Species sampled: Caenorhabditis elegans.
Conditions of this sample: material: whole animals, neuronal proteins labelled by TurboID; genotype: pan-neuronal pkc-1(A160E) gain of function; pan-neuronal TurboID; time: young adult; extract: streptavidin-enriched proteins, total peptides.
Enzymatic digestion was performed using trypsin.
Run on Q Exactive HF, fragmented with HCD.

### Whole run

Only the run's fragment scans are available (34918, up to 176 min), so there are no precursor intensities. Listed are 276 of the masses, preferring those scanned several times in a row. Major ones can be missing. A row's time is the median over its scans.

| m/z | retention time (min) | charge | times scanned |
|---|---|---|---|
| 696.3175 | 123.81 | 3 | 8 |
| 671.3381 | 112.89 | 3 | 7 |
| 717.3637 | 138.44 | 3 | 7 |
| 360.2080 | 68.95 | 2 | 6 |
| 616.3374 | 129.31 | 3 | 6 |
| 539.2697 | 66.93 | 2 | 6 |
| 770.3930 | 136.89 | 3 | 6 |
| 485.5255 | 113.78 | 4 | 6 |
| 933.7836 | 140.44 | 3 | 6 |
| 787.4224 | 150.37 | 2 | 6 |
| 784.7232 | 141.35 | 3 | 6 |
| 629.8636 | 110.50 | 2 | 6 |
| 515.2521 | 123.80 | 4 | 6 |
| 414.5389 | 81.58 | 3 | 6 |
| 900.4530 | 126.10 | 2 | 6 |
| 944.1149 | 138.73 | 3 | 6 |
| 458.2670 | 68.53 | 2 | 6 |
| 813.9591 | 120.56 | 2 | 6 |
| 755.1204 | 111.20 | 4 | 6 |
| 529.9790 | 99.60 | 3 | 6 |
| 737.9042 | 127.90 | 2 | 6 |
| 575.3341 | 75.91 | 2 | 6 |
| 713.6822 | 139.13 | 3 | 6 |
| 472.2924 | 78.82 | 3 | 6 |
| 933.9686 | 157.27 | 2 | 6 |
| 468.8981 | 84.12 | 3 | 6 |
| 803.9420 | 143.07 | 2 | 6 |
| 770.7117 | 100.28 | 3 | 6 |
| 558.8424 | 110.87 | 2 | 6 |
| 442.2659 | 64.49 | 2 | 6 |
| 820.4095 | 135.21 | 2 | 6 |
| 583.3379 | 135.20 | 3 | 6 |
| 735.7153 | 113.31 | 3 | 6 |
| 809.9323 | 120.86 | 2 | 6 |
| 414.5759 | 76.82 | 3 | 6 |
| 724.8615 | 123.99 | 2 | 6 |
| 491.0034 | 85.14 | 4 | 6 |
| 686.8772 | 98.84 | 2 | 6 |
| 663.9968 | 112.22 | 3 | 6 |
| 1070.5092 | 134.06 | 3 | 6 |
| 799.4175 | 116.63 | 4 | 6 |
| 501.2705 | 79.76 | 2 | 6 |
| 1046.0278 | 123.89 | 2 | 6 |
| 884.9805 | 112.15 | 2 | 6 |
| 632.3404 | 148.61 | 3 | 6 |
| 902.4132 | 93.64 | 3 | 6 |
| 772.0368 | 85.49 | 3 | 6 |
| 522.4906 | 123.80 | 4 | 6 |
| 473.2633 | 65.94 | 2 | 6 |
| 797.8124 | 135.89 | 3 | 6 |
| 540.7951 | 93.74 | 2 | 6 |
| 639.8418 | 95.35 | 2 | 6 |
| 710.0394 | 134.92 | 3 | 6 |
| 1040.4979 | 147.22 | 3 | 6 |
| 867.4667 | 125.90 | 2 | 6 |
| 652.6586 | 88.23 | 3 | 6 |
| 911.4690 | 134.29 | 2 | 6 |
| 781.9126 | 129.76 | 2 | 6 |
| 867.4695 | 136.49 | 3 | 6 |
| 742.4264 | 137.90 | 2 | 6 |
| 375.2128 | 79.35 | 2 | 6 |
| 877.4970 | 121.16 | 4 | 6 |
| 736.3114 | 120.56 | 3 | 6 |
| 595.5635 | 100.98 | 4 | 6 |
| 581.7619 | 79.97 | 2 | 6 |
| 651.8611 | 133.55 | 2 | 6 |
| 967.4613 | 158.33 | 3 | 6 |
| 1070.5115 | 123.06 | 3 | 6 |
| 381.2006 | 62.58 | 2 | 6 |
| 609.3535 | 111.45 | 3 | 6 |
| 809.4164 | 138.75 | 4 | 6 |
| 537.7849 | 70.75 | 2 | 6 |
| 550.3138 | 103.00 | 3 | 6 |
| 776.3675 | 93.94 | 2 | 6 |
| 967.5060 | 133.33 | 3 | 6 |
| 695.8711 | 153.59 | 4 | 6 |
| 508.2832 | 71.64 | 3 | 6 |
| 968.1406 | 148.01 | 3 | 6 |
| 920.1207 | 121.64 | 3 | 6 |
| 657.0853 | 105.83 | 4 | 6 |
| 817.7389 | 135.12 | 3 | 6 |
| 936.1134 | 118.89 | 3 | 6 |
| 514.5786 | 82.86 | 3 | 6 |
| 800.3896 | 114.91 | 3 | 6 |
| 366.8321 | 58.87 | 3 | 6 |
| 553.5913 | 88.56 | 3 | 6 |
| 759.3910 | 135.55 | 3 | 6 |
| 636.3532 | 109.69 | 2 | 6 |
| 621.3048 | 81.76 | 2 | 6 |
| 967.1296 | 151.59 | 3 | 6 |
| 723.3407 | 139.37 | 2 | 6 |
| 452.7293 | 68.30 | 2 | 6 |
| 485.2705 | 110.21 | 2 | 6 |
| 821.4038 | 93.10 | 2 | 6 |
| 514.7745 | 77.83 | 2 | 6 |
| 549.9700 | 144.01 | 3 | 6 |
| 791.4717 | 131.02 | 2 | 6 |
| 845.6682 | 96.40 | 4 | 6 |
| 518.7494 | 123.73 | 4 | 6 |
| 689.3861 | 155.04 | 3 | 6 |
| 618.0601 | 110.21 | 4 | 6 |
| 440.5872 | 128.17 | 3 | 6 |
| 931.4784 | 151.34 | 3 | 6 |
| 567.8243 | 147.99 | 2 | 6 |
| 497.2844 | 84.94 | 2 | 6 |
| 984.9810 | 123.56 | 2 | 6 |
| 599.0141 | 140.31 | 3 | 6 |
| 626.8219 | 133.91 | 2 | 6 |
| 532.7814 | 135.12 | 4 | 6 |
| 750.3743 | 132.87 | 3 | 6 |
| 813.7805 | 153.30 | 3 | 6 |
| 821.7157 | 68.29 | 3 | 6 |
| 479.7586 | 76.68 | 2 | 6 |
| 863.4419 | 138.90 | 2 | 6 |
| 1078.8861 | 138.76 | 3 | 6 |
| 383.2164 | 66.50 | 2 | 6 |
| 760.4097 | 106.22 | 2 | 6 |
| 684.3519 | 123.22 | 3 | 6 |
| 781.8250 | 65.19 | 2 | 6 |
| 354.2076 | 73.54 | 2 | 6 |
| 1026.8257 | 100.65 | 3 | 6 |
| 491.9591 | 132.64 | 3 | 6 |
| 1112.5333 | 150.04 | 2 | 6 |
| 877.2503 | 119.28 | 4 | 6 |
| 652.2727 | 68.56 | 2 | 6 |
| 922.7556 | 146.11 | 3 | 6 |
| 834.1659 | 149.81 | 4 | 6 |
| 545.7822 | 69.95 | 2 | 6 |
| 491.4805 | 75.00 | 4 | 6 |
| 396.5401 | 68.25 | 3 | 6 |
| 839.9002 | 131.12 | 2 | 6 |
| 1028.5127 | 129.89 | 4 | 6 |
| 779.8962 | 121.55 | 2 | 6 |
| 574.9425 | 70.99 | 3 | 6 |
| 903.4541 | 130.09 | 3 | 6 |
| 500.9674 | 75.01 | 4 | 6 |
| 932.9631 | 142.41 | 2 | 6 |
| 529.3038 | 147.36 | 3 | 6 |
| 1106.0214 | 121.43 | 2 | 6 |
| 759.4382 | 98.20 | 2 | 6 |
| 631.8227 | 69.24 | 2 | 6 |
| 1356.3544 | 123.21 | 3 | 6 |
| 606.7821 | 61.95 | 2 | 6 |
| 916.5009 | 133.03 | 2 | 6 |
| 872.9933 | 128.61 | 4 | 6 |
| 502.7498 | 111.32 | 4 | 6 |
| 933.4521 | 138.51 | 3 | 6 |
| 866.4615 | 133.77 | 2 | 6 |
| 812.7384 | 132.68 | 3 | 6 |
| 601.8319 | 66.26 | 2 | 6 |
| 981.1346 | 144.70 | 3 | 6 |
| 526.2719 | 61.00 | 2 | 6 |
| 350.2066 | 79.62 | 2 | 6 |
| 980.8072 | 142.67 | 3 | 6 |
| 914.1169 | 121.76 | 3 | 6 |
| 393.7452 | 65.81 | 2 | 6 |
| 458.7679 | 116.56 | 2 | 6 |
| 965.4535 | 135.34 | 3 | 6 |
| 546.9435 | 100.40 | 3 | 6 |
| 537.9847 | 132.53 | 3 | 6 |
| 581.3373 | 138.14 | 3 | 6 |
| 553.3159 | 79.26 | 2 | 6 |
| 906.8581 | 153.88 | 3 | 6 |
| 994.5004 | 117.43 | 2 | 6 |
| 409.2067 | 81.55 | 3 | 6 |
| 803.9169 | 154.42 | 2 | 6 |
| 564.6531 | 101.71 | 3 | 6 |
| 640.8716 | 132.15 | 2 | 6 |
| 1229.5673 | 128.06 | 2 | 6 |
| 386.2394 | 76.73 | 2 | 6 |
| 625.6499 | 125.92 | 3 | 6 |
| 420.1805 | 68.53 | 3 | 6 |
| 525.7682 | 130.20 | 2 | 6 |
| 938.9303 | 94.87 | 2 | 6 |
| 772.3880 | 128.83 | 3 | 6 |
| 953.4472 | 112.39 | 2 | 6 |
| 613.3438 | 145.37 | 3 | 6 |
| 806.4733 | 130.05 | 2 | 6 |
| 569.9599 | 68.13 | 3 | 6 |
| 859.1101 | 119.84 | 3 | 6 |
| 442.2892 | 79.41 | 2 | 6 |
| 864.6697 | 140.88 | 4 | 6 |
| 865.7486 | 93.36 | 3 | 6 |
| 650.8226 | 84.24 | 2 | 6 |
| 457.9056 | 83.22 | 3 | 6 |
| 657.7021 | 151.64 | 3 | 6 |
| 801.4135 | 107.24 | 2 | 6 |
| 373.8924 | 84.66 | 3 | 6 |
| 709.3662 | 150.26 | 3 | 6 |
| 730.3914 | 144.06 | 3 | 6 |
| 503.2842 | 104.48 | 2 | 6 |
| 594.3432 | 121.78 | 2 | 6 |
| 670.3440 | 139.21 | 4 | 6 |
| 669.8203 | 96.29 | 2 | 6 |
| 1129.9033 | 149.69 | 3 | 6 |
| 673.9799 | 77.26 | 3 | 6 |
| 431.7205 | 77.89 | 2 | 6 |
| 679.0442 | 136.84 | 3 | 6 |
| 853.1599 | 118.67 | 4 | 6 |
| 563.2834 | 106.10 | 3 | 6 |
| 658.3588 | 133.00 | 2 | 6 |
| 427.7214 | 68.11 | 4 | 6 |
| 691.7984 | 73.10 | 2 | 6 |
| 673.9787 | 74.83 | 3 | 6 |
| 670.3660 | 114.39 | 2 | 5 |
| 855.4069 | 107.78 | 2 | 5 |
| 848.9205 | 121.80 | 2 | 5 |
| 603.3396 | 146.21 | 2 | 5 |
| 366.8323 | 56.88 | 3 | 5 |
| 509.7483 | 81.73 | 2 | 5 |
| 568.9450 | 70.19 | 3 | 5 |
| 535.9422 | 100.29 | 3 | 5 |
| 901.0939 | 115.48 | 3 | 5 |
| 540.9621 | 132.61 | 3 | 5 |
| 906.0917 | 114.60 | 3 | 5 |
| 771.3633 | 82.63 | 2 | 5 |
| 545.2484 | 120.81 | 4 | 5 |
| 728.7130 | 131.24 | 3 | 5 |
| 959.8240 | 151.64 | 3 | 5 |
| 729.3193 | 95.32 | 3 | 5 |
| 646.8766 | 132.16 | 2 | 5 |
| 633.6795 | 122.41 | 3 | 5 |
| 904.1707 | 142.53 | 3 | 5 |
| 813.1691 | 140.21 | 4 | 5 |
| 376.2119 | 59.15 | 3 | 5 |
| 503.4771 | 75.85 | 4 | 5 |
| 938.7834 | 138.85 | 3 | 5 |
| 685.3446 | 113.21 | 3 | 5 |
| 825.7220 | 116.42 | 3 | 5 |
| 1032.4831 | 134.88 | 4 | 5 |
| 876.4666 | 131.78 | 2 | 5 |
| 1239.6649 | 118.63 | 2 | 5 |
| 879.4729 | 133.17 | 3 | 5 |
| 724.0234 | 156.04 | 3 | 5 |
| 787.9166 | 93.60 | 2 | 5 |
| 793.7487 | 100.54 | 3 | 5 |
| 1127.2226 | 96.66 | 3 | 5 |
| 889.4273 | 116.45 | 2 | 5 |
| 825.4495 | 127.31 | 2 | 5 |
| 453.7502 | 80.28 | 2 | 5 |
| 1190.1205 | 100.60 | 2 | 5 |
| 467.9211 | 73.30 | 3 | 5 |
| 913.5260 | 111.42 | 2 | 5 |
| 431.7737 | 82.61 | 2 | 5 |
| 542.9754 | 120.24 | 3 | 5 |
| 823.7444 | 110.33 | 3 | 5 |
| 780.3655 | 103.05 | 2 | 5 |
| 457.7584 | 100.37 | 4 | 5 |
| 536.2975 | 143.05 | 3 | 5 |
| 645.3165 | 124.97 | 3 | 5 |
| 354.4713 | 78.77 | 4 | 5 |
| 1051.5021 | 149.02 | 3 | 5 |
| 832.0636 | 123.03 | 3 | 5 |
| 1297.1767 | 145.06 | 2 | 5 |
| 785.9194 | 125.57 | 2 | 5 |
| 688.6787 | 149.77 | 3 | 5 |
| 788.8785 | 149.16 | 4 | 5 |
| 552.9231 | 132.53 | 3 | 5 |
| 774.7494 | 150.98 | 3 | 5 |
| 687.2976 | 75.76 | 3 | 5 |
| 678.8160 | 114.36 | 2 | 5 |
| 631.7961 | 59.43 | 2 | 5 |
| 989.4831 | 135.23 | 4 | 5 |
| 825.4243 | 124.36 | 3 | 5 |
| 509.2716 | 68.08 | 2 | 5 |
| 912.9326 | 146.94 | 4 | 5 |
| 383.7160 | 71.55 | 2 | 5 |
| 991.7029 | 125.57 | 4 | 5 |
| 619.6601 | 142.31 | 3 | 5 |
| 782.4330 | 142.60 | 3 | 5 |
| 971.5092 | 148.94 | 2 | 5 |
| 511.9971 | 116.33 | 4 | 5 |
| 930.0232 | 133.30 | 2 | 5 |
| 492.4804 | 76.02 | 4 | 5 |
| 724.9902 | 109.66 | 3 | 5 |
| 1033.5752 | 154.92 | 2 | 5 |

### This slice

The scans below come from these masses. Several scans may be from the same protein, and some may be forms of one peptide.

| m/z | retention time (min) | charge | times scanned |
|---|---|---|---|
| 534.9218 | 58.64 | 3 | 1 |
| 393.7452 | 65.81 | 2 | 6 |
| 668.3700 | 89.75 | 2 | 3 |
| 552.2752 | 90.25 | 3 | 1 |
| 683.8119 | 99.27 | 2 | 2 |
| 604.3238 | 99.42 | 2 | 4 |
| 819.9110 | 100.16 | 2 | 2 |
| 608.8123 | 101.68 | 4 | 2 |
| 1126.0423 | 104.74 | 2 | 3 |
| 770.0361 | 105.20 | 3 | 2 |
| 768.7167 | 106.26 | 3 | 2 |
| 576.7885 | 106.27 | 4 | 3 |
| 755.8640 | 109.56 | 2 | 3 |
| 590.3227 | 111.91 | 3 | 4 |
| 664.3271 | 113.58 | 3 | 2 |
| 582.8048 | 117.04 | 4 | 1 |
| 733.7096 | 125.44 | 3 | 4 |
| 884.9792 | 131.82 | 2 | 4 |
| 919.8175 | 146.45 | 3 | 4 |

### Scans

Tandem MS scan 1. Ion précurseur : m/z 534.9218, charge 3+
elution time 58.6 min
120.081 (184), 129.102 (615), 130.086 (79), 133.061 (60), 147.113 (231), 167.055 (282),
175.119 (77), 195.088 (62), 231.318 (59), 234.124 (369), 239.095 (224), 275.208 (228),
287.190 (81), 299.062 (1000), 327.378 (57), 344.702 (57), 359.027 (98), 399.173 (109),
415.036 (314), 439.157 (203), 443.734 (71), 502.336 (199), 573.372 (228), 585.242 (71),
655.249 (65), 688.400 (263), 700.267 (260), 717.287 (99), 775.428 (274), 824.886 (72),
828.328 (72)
Interpretation: [Carbamidomethyl]-GFHGEDQSDANLKK (tentative) or GFH[Carbamidomethyl]GEDQSDANLKK (doubtful)
The peaks do not settle the modification site.
Annotated peaks (best match): 120.081: imm F; 129.102: y1-H2O; 130.086: y1-NH3; 147.113: y1; 195.088: int HG; 234.124: a2; 275.208: y2; 287.190: y5 2+; 344.702: y6 2+; 399.173: b3; 439.157: int HGED; 443.734: y8-NH3 2+; 502.336: y4; 573.372: y5; 585.242: b5; 688.400: y6; 700.267: b6; 775.428: y7; 828.328: b7

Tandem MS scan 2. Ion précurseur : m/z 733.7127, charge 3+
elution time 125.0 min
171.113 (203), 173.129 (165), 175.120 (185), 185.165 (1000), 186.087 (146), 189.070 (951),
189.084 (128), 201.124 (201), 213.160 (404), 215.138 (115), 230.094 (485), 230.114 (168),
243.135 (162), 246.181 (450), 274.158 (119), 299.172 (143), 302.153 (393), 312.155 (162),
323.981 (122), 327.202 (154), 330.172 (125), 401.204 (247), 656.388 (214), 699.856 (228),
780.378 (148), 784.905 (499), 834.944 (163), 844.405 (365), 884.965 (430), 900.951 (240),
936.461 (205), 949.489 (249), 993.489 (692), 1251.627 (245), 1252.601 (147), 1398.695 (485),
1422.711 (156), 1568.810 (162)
Interpretation: MGIETVAVFSDADRNSLFVK (fairly confident)
Annotated peaks: 189.070: b2; 246.181: y2; 274.158: a3; 302.153: b3; 401.204: int GIET; 699.856: y12 2+; 784.905: y14 2+; 884.965: y16 2+; 949.489: y17 2+; 1251.627: y11; 1398.695: y12; 1568.810: y14

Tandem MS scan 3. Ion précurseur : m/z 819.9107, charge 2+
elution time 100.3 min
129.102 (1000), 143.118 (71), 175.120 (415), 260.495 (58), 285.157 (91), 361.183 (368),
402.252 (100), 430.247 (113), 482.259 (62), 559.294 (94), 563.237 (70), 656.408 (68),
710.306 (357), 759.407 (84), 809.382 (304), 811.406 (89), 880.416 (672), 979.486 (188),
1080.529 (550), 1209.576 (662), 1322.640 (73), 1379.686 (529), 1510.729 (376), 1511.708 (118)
Interpretation: KMGIETVAVFSDADR (confident)
Annotated peaks: 175.120: y1; 361.183: y3; 402.252: a4; 430.247: b4; 559.294: b5; 563.237: y5; 710.306: y6; 759.407: b7; 809.382: y7; 811.406: precursor-NH3 2+; 880.416: y8; 979.486: y9; 1080.529: y10; 1209.576: y11; 1322.640: y12; 1379.686: y13; 1510.729: y14

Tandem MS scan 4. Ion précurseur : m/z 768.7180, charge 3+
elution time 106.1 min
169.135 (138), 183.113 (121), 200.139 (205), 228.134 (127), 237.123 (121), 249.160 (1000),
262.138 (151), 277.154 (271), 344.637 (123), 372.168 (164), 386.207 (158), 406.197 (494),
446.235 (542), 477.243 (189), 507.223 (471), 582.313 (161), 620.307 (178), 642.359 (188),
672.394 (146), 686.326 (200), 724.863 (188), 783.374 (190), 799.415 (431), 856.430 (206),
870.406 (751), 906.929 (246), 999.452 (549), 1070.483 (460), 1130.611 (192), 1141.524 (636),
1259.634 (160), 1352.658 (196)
Interpretation: ADKAYHIGPPLAAESYLNMDK (confident)
Annotated peaks: 200.139: int KA; 228.134: int LN; 249.160: int YL-CO; 262.138: y2; 277.154: int YL; 372.168: int AYH; 386.207: b4; 477.243: b9 2+; 507.223: y4; 582.313: b11 2+; 620.307: y5; 686.326: b6; 724.863: y13 2+; 783.374: y6; 799.415: b7; 856.430: b8; 870.406: y7; 999.452: y8; 1070.483: y9; 1141.524: y10

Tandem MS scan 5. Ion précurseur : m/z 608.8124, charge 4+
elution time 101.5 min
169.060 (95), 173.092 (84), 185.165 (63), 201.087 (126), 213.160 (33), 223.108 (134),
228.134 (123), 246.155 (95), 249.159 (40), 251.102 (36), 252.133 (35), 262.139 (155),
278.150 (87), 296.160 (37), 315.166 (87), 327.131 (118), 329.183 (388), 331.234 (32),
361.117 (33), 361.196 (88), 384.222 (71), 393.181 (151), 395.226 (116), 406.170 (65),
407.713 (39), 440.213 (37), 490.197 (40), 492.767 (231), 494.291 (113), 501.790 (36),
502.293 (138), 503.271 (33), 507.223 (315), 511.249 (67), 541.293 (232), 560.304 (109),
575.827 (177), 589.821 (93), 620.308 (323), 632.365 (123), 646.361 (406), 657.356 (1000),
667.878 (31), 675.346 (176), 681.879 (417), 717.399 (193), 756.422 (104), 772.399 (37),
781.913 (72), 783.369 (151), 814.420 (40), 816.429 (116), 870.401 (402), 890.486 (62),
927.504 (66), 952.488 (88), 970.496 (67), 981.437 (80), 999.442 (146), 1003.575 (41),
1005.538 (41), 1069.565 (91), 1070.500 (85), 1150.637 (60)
Relative to scan 4, the neutral mass is about 128.09 Da heavier. The peaks in common include scan 4's y2, y4, y5, y6, y7 and y8. Shifted by that mass, divided by the ion's charge: that scan's b6 to 814.420 (b7 here), b7 to 927.504 (b8 here), b9 2+ to 541.293 (b10 2+ here), b11 2+ to 646.361 (b12 2+ here).
Interpretation: KADKAYHIGPPLAAESYLNMDK (confident)
Annotated peaks: 173.092: int AE-CO; 201.087: int AE; 223.108: int SY-CO; 228.134: int LN; 251.102: int SY; 252.133: int GPP; 262.139: y2; 315.166: b3; 361.117: int NMD; 361.196: b10 3+; 393.181: y3; 407.713: b7 2+; 490.197: y4-NH3; 492.767: b9 2+; 507.223: y4; 541.293: b10 2+; 589.821: b11 2+; 620.308: y5; 646.361: b12 2+; 681.879: b13 2+; 717.399: b14 2+; 781.913: b15 2+; 783.369: y6; 814.420: b7; 816.429: b16-H2O 2+; 870.401: y7; 927.504: b8; 981.437: y8-H2O; 999.442: y8

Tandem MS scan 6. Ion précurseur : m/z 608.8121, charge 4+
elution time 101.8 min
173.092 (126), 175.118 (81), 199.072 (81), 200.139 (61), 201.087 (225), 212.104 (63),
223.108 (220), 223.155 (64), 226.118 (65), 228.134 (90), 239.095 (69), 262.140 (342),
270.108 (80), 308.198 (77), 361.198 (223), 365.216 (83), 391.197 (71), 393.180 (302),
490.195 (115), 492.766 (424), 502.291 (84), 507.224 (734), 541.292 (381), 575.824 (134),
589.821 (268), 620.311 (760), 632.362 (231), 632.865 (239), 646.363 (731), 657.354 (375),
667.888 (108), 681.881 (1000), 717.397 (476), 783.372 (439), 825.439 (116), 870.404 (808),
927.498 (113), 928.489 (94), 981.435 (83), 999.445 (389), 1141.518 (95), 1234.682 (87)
Same precursor as scan 5 and at about the same time. The peaks in common include scan 5's b14 2+, y2, y3, y4, y5, y6, y7 and y8.
Interpretation: KADKAYHIGPPLAAESYLNMDK (confident)
Annotated peaks: 173.092: int AE-CO; 200.139: b2; 201.087: int AE; 228.134: int LN; 262.140: y2; 308.198: int PPL; 361.198: b10 3+; 365.216: int IGPP; 391.197: int YLN; 393.180: y3; 490.195: y4-NH3; 492.766: b9 2+; 507.224: y4; 541.292: b10 2+; 589.821: b11 2+; 620.311: y5; 646.363: b12 2+; 681.881: b13 2+; 717.397: b14 2+; 783.372: y6; 825.439: b16 2+; 870.404: y7; 927.498: b8; 981.435: y8-H2O; 999.445: y8; 1141.518: y10

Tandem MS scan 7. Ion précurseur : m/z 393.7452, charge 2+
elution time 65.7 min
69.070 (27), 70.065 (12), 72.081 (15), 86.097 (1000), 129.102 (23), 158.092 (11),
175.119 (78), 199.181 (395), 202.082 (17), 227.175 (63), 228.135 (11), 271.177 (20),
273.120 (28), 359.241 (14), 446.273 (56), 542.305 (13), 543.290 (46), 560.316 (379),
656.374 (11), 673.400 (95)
Interpretation: IINSALR (confident)
Annotated peaks: 86.097: imm L/I; 158.092: y1-NH3; 175.119: y1; 199.181: a2; 202.082: int NS; 227.175: b2; 228.135: int IN; 271.177: y2-NH3; 273.120: int NSA; 359.241: y3; 446.273: y4; 542.305: y5-H2O; 543.290: y5-NH3; 560.316: y5; 656.374: y6-NH3; 673.400: y6

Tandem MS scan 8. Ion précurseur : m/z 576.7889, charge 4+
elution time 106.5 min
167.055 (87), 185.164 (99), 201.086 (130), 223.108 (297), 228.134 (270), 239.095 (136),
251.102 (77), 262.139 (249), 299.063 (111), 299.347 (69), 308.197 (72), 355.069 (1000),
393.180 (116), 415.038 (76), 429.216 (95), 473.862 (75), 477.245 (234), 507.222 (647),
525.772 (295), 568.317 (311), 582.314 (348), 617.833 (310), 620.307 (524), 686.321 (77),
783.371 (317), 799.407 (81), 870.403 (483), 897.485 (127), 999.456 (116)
The same neutral mass as scan 4, at another charge and at about the same time. Shared peaks include scan 4's b7, b9 2+, b11 2+, y2, y4, y5, y6 and y7.
Interpretation: ADKAYHIGPPLAAESYLNMDK (confident)
Annotated peaks: 201.086: int AE; 223.108: int SY-CO; 228.134: int LN; 251.102: int SY; 262.139: y2; 308.197: int PPL; 393.180: y3; 477.245: b9 2+; 507.222: y4; 525.772: b10 2+; 582.314: b11 2+; 617.833: b12 2+; 620.307: y5; 686.321: b6; 783.371: y6; 799.407: b7; 870.403: y7

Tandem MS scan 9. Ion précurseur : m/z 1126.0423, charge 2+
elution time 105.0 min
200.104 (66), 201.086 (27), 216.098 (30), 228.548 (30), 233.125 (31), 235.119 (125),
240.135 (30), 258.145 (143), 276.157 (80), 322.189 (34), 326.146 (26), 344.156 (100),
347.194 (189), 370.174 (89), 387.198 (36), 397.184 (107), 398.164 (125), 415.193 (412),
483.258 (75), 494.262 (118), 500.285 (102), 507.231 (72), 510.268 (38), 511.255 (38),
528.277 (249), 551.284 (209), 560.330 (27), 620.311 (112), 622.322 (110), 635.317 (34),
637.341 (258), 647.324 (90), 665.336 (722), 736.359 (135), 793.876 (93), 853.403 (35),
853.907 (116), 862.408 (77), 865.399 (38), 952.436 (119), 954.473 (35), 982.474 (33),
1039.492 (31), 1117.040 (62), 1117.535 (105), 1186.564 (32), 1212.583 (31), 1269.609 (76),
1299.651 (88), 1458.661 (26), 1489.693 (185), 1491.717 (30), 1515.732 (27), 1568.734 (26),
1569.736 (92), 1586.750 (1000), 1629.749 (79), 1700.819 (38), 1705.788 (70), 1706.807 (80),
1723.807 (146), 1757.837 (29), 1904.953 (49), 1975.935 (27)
Interpretation: SGAQAIHPGYGFLSENAGFAEK (confident)
Annotated peaks: 200.104: int AQ; 201.086: int AE; 216.098: b3; 235.119: int HP; 258.145: y2-H2O; 276.157: y2; 322.189: int AIH; 326.146: b4-H2O; 344.156: b4; 347.194: y3; 387.198: a5; 397.184: b5-H2O; 398.164: b5-NH3; 415.193: b5; 494.262: y4; 500.285: a6; 510.268: b6-H2O; 511.255: b6-NH3; 528.277: b6; 551.284: y5; 622.322: y6; 635.317: y12 2+; 637.341: a7; 647.324: b7-H2O; 665.336: b7; 736.359: y7; 793.876: y15 2+; 853.403: y16-H2O 2+; 853.907: y16-NH3 2+; 862.408: y16 2+; 865.399: y8; 952.436: y9; 954.473: y18 2+; 982.474: b10; 1039.492: b11; 1117.040: precursor-H2O 2+; 1117.535: precursor-NH3 2+; 1186.564: b12; 1212.583: y11; 1269.609: y12; 1299.651: b13; 1489.693: y14; 1515.732: b15; 1568.734: y15-H2O; 1569.736: y15-NH3; 1586.750: y15; 1629.749: b16; 1700.819: b17; 1705.788: y16-H2O; 1706.807: y16-NH3; 1723.807: y16; 1757.837: b18; 1975.935: b20

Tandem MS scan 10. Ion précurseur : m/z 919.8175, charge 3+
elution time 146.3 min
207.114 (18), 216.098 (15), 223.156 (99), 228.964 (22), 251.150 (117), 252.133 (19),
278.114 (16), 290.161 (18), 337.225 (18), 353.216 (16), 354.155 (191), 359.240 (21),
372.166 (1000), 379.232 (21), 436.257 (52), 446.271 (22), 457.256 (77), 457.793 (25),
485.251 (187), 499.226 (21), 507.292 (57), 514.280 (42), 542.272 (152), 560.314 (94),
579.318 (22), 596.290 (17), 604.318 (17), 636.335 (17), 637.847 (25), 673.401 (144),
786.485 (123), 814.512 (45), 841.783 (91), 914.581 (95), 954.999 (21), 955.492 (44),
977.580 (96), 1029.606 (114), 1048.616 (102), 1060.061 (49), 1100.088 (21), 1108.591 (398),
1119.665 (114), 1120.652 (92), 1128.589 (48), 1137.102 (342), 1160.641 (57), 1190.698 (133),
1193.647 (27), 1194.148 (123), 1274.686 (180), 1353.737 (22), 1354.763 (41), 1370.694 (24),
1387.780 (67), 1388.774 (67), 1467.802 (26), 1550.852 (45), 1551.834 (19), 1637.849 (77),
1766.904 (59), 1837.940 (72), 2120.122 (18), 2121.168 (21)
Compared with scan 7, this peptide measures about 1970.95 Da heavier. Shared peaks include scan 7's y3, y4, y5 and y6.
Interpretation: AYHIGPPLAAESYLNMDKIINSALR (confident)
Annotated peaks: 207.114: a2; 223.156: int HI-CO; 251.150: int HI; 252.133: int GPP; 353.216: int PLAA; 354.155: b3-H2O; 359.240: y3; 372.166: b3; 379.232: int PPLA; 446.271: y4; 457.256: a4; 457.793: y8 2+; 485.251: b4; 514.280: a5; 542.272: b5; 560.314: y5; 579.318: int PPLAAE; 604.318: b12 2+; 637.847: y11 2+; 673.401: y6; 786.485: y7; 841.783: y23 3+; 914.581: y8; 954.999: y17 2+; 1029.606: y9; 1060.061: y19 2+; 1100.088: y20-NH3 2+; 1108.591: y20 2+; 1128.589: y21-NH3 2+; 1137.102: y21 2+; 1160.641: y10; 1193.647: y22 2+; 1274.686: y11; 1370.694: b13; 1387.780: y12; 1388.774: y12 isotope; 1550.852: y13; 1637.849: y14; 1766.904: y15; 1837.940: y16

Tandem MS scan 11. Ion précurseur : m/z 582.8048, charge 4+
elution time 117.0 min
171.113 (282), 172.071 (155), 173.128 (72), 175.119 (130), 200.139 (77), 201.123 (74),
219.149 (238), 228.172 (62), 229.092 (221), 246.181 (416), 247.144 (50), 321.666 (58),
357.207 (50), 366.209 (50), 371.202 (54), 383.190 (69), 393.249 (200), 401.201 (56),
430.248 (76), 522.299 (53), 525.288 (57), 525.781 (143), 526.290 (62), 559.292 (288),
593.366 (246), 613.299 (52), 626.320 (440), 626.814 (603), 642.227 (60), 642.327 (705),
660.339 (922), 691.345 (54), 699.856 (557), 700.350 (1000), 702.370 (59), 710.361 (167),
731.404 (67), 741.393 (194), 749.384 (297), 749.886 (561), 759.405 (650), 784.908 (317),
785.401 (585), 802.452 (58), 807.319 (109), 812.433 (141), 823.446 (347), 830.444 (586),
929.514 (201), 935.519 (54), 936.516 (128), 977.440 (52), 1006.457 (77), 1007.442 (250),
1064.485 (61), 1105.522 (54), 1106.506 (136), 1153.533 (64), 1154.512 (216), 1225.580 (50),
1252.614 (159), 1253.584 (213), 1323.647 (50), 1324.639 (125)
Relative to scan 3, this peptide measures about 689.38 Da heavier. The peaks in common include scan 3's b4, b5 and b7. Moved by the same mass: that scan's y5 to 1252.614 (y11 here).
Interpretation: KMGIETVAVFSDADRN[Deamidated]SLFVK (fairly confident)
Annotated peaks: 171.113: int GI; 173.128: int TV-CO; 201.123: int TV; 219.149: int VF-CO; 228.172: y2-H2O; 246.181: y2; 247.144: int VF; 321.666: b6-H2O 2+; 371.202: b7-H2O 2+; 393.249: y3; 401.201: int GIET; 430.248: b4; 525.781: y9 2+; 559.292: b5; 593.366: y5; 626.814: y11 2+; 642.327: b6-H2O; 660.339: b6; 691.345: y12-H2O 2+; 700.350: y12 2+; 741.393: b7-H2O; 749.886: y13 2+; 759.405: b7; 785.401: y14 2+; 802.452: a8; 812.433: b8-H2O; 830.444: b8; 929.514: b9; 1252.614: y11

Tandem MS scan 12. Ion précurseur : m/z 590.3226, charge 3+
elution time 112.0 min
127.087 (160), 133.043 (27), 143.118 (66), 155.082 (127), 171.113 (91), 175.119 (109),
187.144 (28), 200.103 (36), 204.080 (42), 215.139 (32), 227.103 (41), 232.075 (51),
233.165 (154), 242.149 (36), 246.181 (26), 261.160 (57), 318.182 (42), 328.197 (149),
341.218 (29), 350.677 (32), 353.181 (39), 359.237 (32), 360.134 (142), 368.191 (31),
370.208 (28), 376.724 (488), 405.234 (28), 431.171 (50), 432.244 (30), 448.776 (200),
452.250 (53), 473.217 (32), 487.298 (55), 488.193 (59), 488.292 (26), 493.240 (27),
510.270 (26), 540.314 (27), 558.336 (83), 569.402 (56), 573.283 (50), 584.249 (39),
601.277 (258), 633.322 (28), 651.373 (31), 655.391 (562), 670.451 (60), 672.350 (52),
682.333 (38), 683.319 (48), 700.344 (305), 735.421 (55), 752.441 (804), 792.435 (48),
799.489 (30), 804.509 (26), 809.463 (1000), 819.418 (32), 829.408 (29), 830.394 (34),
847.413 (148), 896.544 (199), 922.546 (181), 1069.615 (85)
Interpretation: C[Carbamidomethyl]AQAGLVFIGPPAQAIR (confident)
Annotated peaks: 127.087: int GP-CO; 133.043: a1; 155.082: int GP; 175.119: y1; 200.103: int AQ; 204.080: a2; 232.075: b2; 233.165: int FI-CO; 242.149: int AGL; 261.160: int FI; 318.182: int FIG; 328.197: y6 2+; 341.218: int AGLV; 359.237: y3; 360.134: b3; 368.191: int PAQA; 370.208: int QAGL; 376.724: y7 2+; 405.234: y8 2+; 431.171: b4; 487.298: y4; 488.193: b5; 558.336: y5; 573.283: a6; 584.249: b6-NH3; 601.277: b6; 655.391: y6; 672.350: a7; 682.333: b7-H2O; 683.319: b7-NH3; 700.344: b7; 735.421: y7-NH3; 752.441: y7; 792.435: y8-NH3; 809.463: y8; 819.418: a8; 829.408: b8-H2O; 830.394: b8-NH3; 847.413: b8; 922.546: y9; 1069.615: y10
Probable second peptide in the scan: GLLPETPLIVK (2+, m/z 590.37): 171.113: b2; 246.181: y2; 569.402: y5; 670.451: y6; 799.489: y7; 896.544: y8

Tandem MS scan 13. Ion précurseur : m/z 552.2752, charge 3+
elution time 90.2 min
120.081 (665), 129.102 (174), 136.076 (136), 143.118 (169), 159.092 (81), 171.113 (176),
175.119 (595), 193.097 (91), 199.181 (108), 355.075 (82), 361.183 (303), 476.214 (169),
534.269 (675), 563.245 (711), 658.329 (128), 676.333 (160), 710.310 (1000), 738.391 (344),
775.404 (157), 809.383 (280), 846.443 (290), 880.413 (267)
Compared with scan 3, this peptide measures about 16.00 Da heavier. Recurring here: that scan's y1, y3, y5, y6, y7 and y8. Moved by the same mass: that scan's b7 to 775.404.
Interpretation: KM[Oxidation]GIETVAVFSDADR (confident)
Annotated peaks: 120.081: imm F; 143.118: int GI-CO; 171.113: int GI; 175.119: y1; 361.183: y3; 476.214: y4; 563.245: y5; 658.329: b6-H2O; 676.333: b6; 710.310: y6; 775.404: b7; 809.383: y7; 846.443: b8; 880.413: y8

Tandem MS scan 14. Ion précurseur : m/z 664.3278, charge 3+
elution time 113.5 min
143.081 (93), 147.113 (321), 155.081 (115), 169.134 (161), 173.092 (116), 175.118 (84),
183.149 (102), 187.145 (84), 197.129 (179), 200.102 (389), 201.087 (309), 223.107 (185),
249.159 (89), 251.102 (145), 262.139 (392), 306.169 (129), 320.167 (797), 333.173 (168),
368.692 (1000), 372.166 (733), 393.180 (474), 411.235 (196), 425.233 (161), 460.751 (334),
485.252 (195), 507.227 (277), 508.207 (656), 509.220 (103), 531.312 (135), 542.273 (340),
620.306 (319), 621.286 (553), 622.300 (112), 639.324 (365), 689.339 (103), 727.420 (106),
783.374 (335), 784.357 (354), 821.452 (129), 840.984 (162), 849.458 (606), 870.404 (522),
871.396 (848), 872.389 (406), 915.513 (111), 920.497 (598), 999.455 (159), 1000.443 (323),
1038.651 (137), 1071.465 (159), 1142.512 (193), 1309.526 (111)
Against scan 10, the neutral mass is about 766.47 Da lighter. Recurring here: that scan's b3, b4 and b5. Moved by the same mass: that scan's y11 to 508.207 (y4 here), y14 to 871.396 (y7 here), y15 to 1000.443 (y8 here), y16 to 1071.465 (y9 here).
Interpretation: AYHIGPPLAAESYLN[Deamidated]MDK (fairly confident)
Annotated peaks: 143.081: int AA; 147.113: y1; 155.081: int GP; 173.092: int AE-CO; 201.087: int AE; 223.107: int SY-CO; 251.102: int SY; 262.139: y2; 320.167: b6 2+; 368.692: b7 2+; 372.166: b3; 393.180: y3; 425.233: b8 2+; 460.751: b9 2+; 485.252: b4; 508.207: y4; 542.273: b5; 621.286: y5; 639.324: b6; 784.357: y6; 849.458: b8; 870.404: y16-NH3 2+; 871.396: y7; 920.497: b9; 1000.443: y8; 1071.465: y9; 1142.512: y10

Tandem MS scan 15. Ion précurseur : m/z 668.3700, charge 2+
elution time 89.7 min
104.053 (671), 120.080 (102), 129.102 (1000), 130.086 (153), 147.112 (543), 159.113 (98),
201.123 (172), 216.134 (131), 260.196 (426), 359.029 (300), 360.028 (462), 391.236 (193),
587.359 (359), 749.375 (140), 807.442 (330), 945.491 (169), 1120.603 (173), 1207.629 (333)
Interpretation: KSAEIGYPVMLK (confident)
Annotated peaks: 104.053: imm M; 129.102: y1-H2O; 130.086: y1-NH3; 147.112: y1; 216.134: b2; 260.196: y2; 391.236: y3; 587.359: y5; 749.375: b7; 807.442: y7; 945.491: b9; 1120.603: y10; 1207.629: y11

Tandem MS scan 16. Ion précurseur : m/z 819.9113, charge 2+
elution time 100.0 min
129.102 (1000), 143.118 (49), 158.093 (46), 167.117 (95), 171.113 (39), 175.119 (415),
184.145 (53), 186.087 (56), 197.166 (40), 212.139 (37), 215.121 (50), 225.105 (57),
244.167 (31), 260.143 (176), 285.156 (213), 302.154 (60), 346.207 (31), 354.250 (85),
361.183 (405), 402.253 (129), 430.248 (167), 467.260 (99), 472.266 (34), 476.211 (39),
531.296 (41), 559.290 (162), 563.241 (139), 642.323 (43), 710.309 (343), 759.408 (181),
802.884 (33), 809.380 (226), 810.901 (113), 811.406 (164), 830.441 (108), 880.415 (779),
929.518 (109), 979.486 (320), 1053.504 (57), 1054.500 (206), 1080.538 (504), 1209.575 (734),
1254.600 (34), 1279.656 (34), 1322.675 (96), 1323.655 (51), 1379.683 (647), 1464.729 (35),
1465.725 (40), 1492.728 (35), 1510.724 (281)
Same precursor as scan 3 and at about the same time. Shared peaks include that scan's y6, y7, y8, y9, y10, y11, y13 and y14.
Interpretation: KMGIETVAVFSDADR (confident)
Annotated peaks: 143.118: int GI-CO; 158.093: y1-NH3; 171.113: int GI; 175.119: y1; 260.143: b2; 302.154: int MGI; 361.183: y3; 402.253: a4; 430.248: b4; 476.211: y4; 531.296: a5; 559.290: b5; 563.241: y5; 642.323: b6-H2O; 710.309: y6; 759.408: b7; 809.380: y7; 810.901: precursor-H2O 2+; 811.406: precursor-NH3 2+; 830.441: b8; 880.415: y8; 929.518: b9; 979.486: y9; 1080.538: y10; 1209.575: y11; 1379.683: y13; 1510.724: y14

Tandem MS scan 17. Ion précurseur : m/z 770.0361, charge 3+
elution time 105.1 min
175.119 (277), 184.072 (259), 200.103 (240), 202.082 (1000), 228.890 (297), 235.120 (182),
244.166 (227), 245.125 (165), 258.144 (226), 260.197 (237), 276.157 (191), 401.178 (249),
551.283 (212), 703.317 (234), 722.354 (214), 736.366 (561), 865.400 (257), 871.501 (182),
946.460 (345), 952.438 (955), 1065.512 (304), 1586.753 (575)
Interpretation: [Carbamidomethyl]-SGAQAIHPGYGFLSENAGFAEK (tentative)
Annotated peaks: 184.072: b2-H2O; 200.103: int AQ; 202.082: b2; 235.120: int HP; 245.125: a3; 258.144: y2-H2O; 276.157: y2; 401.178: b4; 551.283: y5; 722.354: b7; 736.366: y7; 865.400: y8; 952.438: y9; 1065.512: y10; 1586.753: y15

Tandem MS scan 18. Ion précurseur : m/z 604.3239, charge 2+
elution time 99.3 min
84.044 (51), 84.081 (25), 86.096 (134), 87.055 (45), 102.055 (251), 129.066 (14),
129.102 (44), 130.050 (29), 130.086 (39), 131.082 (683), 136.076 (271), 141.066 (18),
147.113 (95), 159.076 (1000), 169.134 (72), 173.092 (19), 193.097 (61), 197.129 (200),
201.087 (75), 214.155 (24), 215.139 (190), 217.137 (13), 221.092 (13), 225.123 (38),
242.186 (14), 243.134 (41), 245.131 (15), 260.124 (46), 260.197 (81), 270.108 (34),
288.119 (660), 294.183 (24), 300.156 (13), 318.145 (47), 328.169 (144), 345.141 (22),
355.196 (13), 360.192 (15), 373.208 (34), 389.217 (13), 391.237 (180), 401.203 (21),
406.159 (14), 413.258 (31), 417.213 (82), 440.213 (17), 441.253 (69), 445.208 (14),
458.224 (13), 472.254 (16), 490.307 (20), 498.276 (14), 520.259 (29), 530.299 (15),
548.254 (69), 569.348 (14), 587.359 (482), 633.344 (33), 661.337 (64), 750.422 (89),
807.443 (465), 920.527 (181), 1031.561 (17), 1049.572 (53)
Relative to scan 15, this peptide measures about 128.09 Da lighter. Shared peaks include that scan's y1, y2, y3, y5 and y7.
Interpretation: SAEIGYPVMLK (confident)
Annotated peaks: 84.044: imm E-H2O; 84.081: imm K-NH3; 86.096: imm L/I; 102.055: imm E; 129.102: y1-H2O; 130.086: y1-NH3; 131.082: a2; 136.076: imm Y; 141.066: b2-H2O; 147.113: y1; 159.076: b2; 169.134: int PV-CO; 173.092: int AE-CO; 193.097: int GY-CO; 197.129: int PV; 201.087: int AE; 215.139: int EI-CO; 217.137: int ML-CO; 221.092: int GY; 225.123: int EI-H2O; 242.186: y2-H2O; 243.134: int EI; 245.131: int ML; 260.124: a3; 260.197: y2; 270.108: b3-H2O; 288.119: b3; 294.183: y5 2+; 300.156: int EIG; 318.145: int GYP; 328.169: int PVM; 360.192: int YPV; 373.208: a4; 391.237: y3; 401.203: b4; 417.213: int GYPV; 440.213: b5-H2O; 441.253: int PVML; 458.224: b5; 490.307: y4; 587.359: y5; 750.422: y6; 807.443: y7; 920.527: y8; 1031.561: y9-H2O; 1049.572: y9

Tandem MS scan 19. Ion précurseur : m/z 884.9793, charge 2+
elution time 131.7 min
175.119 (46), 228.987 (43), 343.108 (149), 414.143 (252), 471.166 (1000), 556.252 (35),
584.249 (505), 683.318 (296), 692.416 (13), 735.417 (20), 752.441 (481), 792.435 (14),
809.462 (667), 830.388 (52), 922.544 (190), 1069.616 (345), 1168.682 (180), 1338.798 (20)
Same neutral mass as scan 12, at another charge, but 20 min later. Shared peaks include scan 12's y1, y7, y8, y9 and y10.
Interpretation: C[Carbamidomethyl]AQAGLVFIGPPAQAIR (fairly confident)
Annotated peaks: 175.119: y1; 343.108: b3-NH3; 414.143: b4-NH3; 471.166: b5-NH3; 584.249: b6-NH3; 683.318: b7-NH3; 735.417: y7-NH3; 752.441: y7; 792.435: y8-NH3; 809.462: y8; 830.388: b8-NH3; 922.544: y9; 1069.616: y10; 1168.682: y11; 1338.798: y13

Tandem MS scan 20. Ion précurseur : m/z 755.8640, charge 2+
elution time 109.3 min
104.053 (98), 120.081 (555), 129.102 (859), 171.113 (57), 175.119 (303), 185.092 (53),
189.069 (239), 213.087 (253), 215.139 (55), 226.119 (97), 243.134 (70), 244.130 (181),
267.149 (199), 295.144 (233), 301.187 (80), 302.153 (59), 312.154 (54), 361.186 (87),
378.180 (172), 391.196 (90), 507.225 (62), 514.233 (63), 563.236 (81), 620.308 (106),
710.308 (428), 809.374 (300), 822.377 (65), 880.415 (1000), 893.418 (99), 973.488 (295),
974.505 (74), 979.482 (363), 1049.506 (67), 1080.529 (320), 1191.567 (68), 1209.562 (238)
Relative to scan 3, the neutral mass is about 128.09 Da lighter. Shared peaks include that scan's y3, y5, y6, y7, y8, y9, y10 and y11. Moved by the same mass: scan 3's b4 to 302.153 (b3 here).
Interpretation: MGIETVAVFSDADR (confident)
Annotated peaks: 104.053: imm M; 120.081: imm F; 171.113: int GI; 175.119: y1; 189.069: b2; 215.139: int IE-CO; 243.134: int IE; 302.153: b3; 361.186: y3; 514.233: b5-H2O; 563.236: y5; 710.308: y6; 809.374: y7; 880.415: y8; 979.482: y9; 1080.529: y10; 1191.567: y11-H2O; 1209.562: y11
Probable second peptide in the scan: DKFPDIPIHVHTHDTSGAGVAAMLEC[Carbamidomethyl]AK (4+, m/z 755.12): 244.130: b2; 378.180: y3; 391.196: b3; 507.225: y4; 620.308: y5; 893.418: y8; 1049.506: y10

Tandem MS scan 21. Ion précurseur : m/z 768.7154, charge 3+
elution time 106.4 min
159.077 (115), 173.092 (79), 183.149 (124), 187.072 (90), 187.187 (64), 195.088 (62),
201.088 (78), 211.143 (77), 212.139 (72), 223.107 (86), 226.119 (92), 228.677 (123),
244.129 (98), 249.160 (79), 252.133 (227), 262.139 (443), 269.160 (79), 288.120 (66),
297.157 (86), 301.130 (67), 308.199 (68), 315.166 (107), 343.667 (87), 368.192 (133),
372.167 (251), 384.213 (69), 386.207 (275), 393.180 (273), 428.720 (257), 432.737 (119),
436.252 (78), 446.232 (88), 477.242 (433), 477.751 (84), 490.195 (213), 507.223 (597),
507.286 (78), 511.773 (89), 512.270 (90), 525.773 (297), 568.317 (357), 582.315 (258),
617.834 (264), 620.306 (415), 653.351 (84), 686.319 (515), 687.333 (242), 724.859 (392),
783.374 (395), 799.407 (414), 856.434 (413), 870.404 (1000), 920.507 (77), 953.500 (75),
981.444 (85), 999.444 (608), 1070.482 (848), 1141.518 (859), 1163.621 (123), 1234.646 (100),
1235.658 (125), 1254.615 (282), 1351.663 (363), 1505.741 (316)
The same neutral mass as scan 8, at another charge and at about the same time. Shared peaks include that scan's b11 2+, b12 2+, y2, y3, y4, y5, y6 and y7.
Interpretation: ADKAYHIGPPLAAESYLNMDK (confident)
Annotated peaks: 159.077: a2; 173.092: int AE-CO; 183.149: int PL-CO; 187.072: b2; 201.088: int AE; 211.143: int PL; 244.129: y2-H2O; 252.133: int GPP; 262.139: y2; 288.120: int AES; 297.157: b3-H2O; 301.130: int YH; 308.199: int PPL; 315.166: b3; 343.667: b6 2+; 368.192: b4-H2O; 372.167: int AYH; 386.207: b4; 393.180: y3; 428.720: b8 2+; 477.242: b9 2+; 490.195: y4-NH3; 507.223: y4; 525.773: b10 2+; 582.315: b11 2+; 617.834: b12 2+; 620.306: y5; 653.351: b13 2+; 686.319: b6; 724.859: y13 2+; 783.374: y6; 799.407: b7; 856.434: b8; 870.404: y7; 981.444: y8-H2O; 999.444: y8; 1070.482: y9; 1141.518: y10; 1163.621: b11; 1234.646: b12; 1235.658: b12 isotope; 1254.615: y11; 1351.663: y12; 1505.741: y14

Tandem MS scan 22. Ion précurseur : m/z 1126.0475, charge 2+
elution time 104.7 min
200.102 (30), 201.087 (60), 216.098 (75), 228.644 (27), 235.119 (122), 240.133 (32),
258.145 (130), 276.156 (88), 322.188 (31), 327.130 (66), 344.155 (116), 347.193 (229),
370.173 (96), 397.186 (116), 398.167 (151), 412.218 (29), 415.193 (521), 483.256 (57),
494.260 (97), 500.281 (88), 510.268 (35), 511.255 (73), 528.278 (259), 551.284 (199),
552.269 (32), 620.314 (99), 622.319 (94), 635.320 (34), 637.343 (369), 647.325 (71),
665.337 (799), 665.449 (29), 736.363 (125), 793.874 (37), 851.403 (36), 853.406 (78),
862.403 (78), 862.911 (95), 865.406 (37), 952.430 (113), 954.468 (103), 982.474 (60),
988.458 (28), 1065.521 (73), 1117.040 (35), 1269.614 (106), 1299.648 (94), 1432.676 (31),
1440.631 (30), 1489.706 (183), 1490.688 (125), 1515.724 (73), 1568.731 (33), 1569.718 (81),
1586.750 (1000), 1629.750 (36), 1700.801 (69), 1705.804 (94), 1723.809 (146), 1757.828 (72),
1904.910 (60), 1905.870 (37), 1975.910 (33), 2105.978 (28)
The same precursor as scan 9 and at about the same time. Shared peaks include scan 9's y9, y12, y14, y15, y15 2+, y16, y16 2+ and y18 2+.
Interpretation: SGAQAIHPGYGFLSENAGFAEK (confident)
Annotated peaks: 200.102: int AQ; 201.087: int AE; 216.098: b3; 235.119: int HP; 258.145: y2-H2O; 276.156: y2; 322.188: int AIH; 327.130: b4-NH3; 344.155: b4; 347.193: y3; 397.186: b5-H2O; 398.167: b5-NH3; 415.193: b5; 494.260: y4; 500.281: a6; 510.268: b6-H2O; 511.255: b6-NH3; 528.278: b6; 551.284: y5; 622.319: y6; 635.320: int PGYGFL; 637.343: a7; 647.325: b7-H2O; 665.337: b7; 736.363: y7; 793.874: y15 2+; 853.406: y16-H2O 2+; 862.403: y16 2+; 862.911: y16 2+ isotope; 865.406: y8; 952.430: y9; 954.468: y18 2+; 982.474: b10; 1065.521: y10; 1117.040: precursor-H2O 2+; 1269.614: y12; 1299.648: b13; 1432.676: y13; 1489.706: y14; 1515.724: b15; 1568.731: y15-H2O; 1569.718: y15-NH3; 1586.750: y15; 1700.801: b17; 1705.804: y16-H2O; 1723.809: y16; 1757.828: b18

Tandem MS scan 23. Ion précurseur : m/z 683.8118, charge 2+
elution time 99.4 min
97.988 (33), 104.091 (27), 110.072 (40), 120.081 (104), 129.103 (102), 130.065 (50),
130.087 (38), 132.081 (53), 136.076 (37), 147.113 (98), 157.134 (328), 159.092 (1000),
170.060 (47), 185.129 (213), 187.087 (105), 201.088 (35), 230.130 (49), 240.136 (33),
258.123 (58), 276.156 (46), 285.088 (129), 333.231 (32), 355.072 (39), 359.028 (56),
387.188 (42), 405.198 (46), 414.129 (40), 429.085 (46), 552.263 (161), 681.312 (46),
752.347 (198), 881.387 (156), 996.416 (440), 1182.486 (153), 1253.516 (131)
Interpretation: IAWN[Deamidated]EAEFEEK (confident)
Annotated peaks: 120.081: imm F; 129.103: y1-H2O; 130.087: y1-NH3; 147.113: y1; 157.134: a2; 159.092: imm W; 185.129: b2; 201.088: int EA; 230.130: int AW-CO; 258.123: int AW; 276.156: y2; 387.188: y3-H2O; 405.198: y3; 552.263: y4; 681.312: y5; 752.347: y6; 881.387: y7; 996.416: y8; 1182.486: y9

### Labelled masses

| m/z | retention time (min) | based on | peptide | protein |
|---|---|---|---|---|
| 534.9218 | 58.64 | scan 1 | [Carbamidomethyl]-GFHGEDQSDANLKK (uncertain) | mccc-1, if the peptide is right |
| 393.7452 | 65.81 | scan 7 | IINSALR | mccc-1 |
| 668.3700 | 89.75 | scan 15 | KSAEIGYPVMLK | mccc-1 |
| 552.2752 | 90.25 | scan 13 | KM[Oxidation]GIETVAVFSDADR | mccc-1 |
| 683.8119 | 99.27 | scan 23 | IAWN[Deamidated]EAEFEEK | mccc-1 |
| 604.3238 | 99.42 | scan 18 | SAEIGYPVMLK | mccc-1 |
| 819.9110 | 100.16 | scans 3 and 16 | KMGIETVAVFSDADR | mccc-1 |
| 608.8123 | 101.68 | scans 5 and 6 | KADKAYHIGPPLAAESYLNMDK | mccc-1 |
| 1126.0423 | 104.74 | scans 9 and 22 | SGAQAIHPGYGFLSENAGFAEK | mccc-1 |
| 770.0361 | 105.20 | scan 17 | [Carbamidomethyl]-SGAQAIHPGYGFLSENAGFAEK (only a guess) | mccc-1, if the peptide is right |
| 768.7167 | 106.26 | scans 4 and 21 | ADKAYHIGPPLAAESYLNMDK | mccc-1 |
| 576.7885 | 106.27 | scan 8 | ADKAYHIGPPLAAESYLNMDK | mccc-1 |
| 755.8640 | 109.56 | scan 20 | MGIETVAVFSDADR | mccc-1 |
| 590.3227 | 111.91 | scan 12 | C[Carbamidomethyl]AQAGLVFIGPPAQAIR | mccc-1 |
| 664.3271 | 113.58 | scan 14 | AYHIGPPLAAESYLN[Deamidated]MDK | mccc-1 |
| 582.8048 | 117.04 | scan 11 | KMGIETVAVFSDADRN[Deamidated]SLFVK | mccc-1 |
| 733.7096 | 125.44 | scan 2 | MGIETVAVFSDADRNSLFVK | mccc-1 |
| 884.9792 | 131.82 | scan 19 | C[Carbamidomethyl]AQAGLVFIGPPAQAIR | mccc-1 |
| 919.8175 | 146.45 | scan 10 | AYHIGPPLAAESYLNMDKIINSALR | mccc-1 |

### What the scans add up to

- Scans 2, 3, 4, 5, 6, 7, 8, 9, 10, 11, 12, 13, 14, 15, 16, 18, 19, 20, 21, 22 and 23: 14 peptides of Methylcrotonoyl-CoA carboxylase subunit alpha, mitochondrial (mccc-1, O45430). These scans cover residues 40-128, 164-175 and 187-197 of its 671 residues. Scans 1 and 17 may belong here too.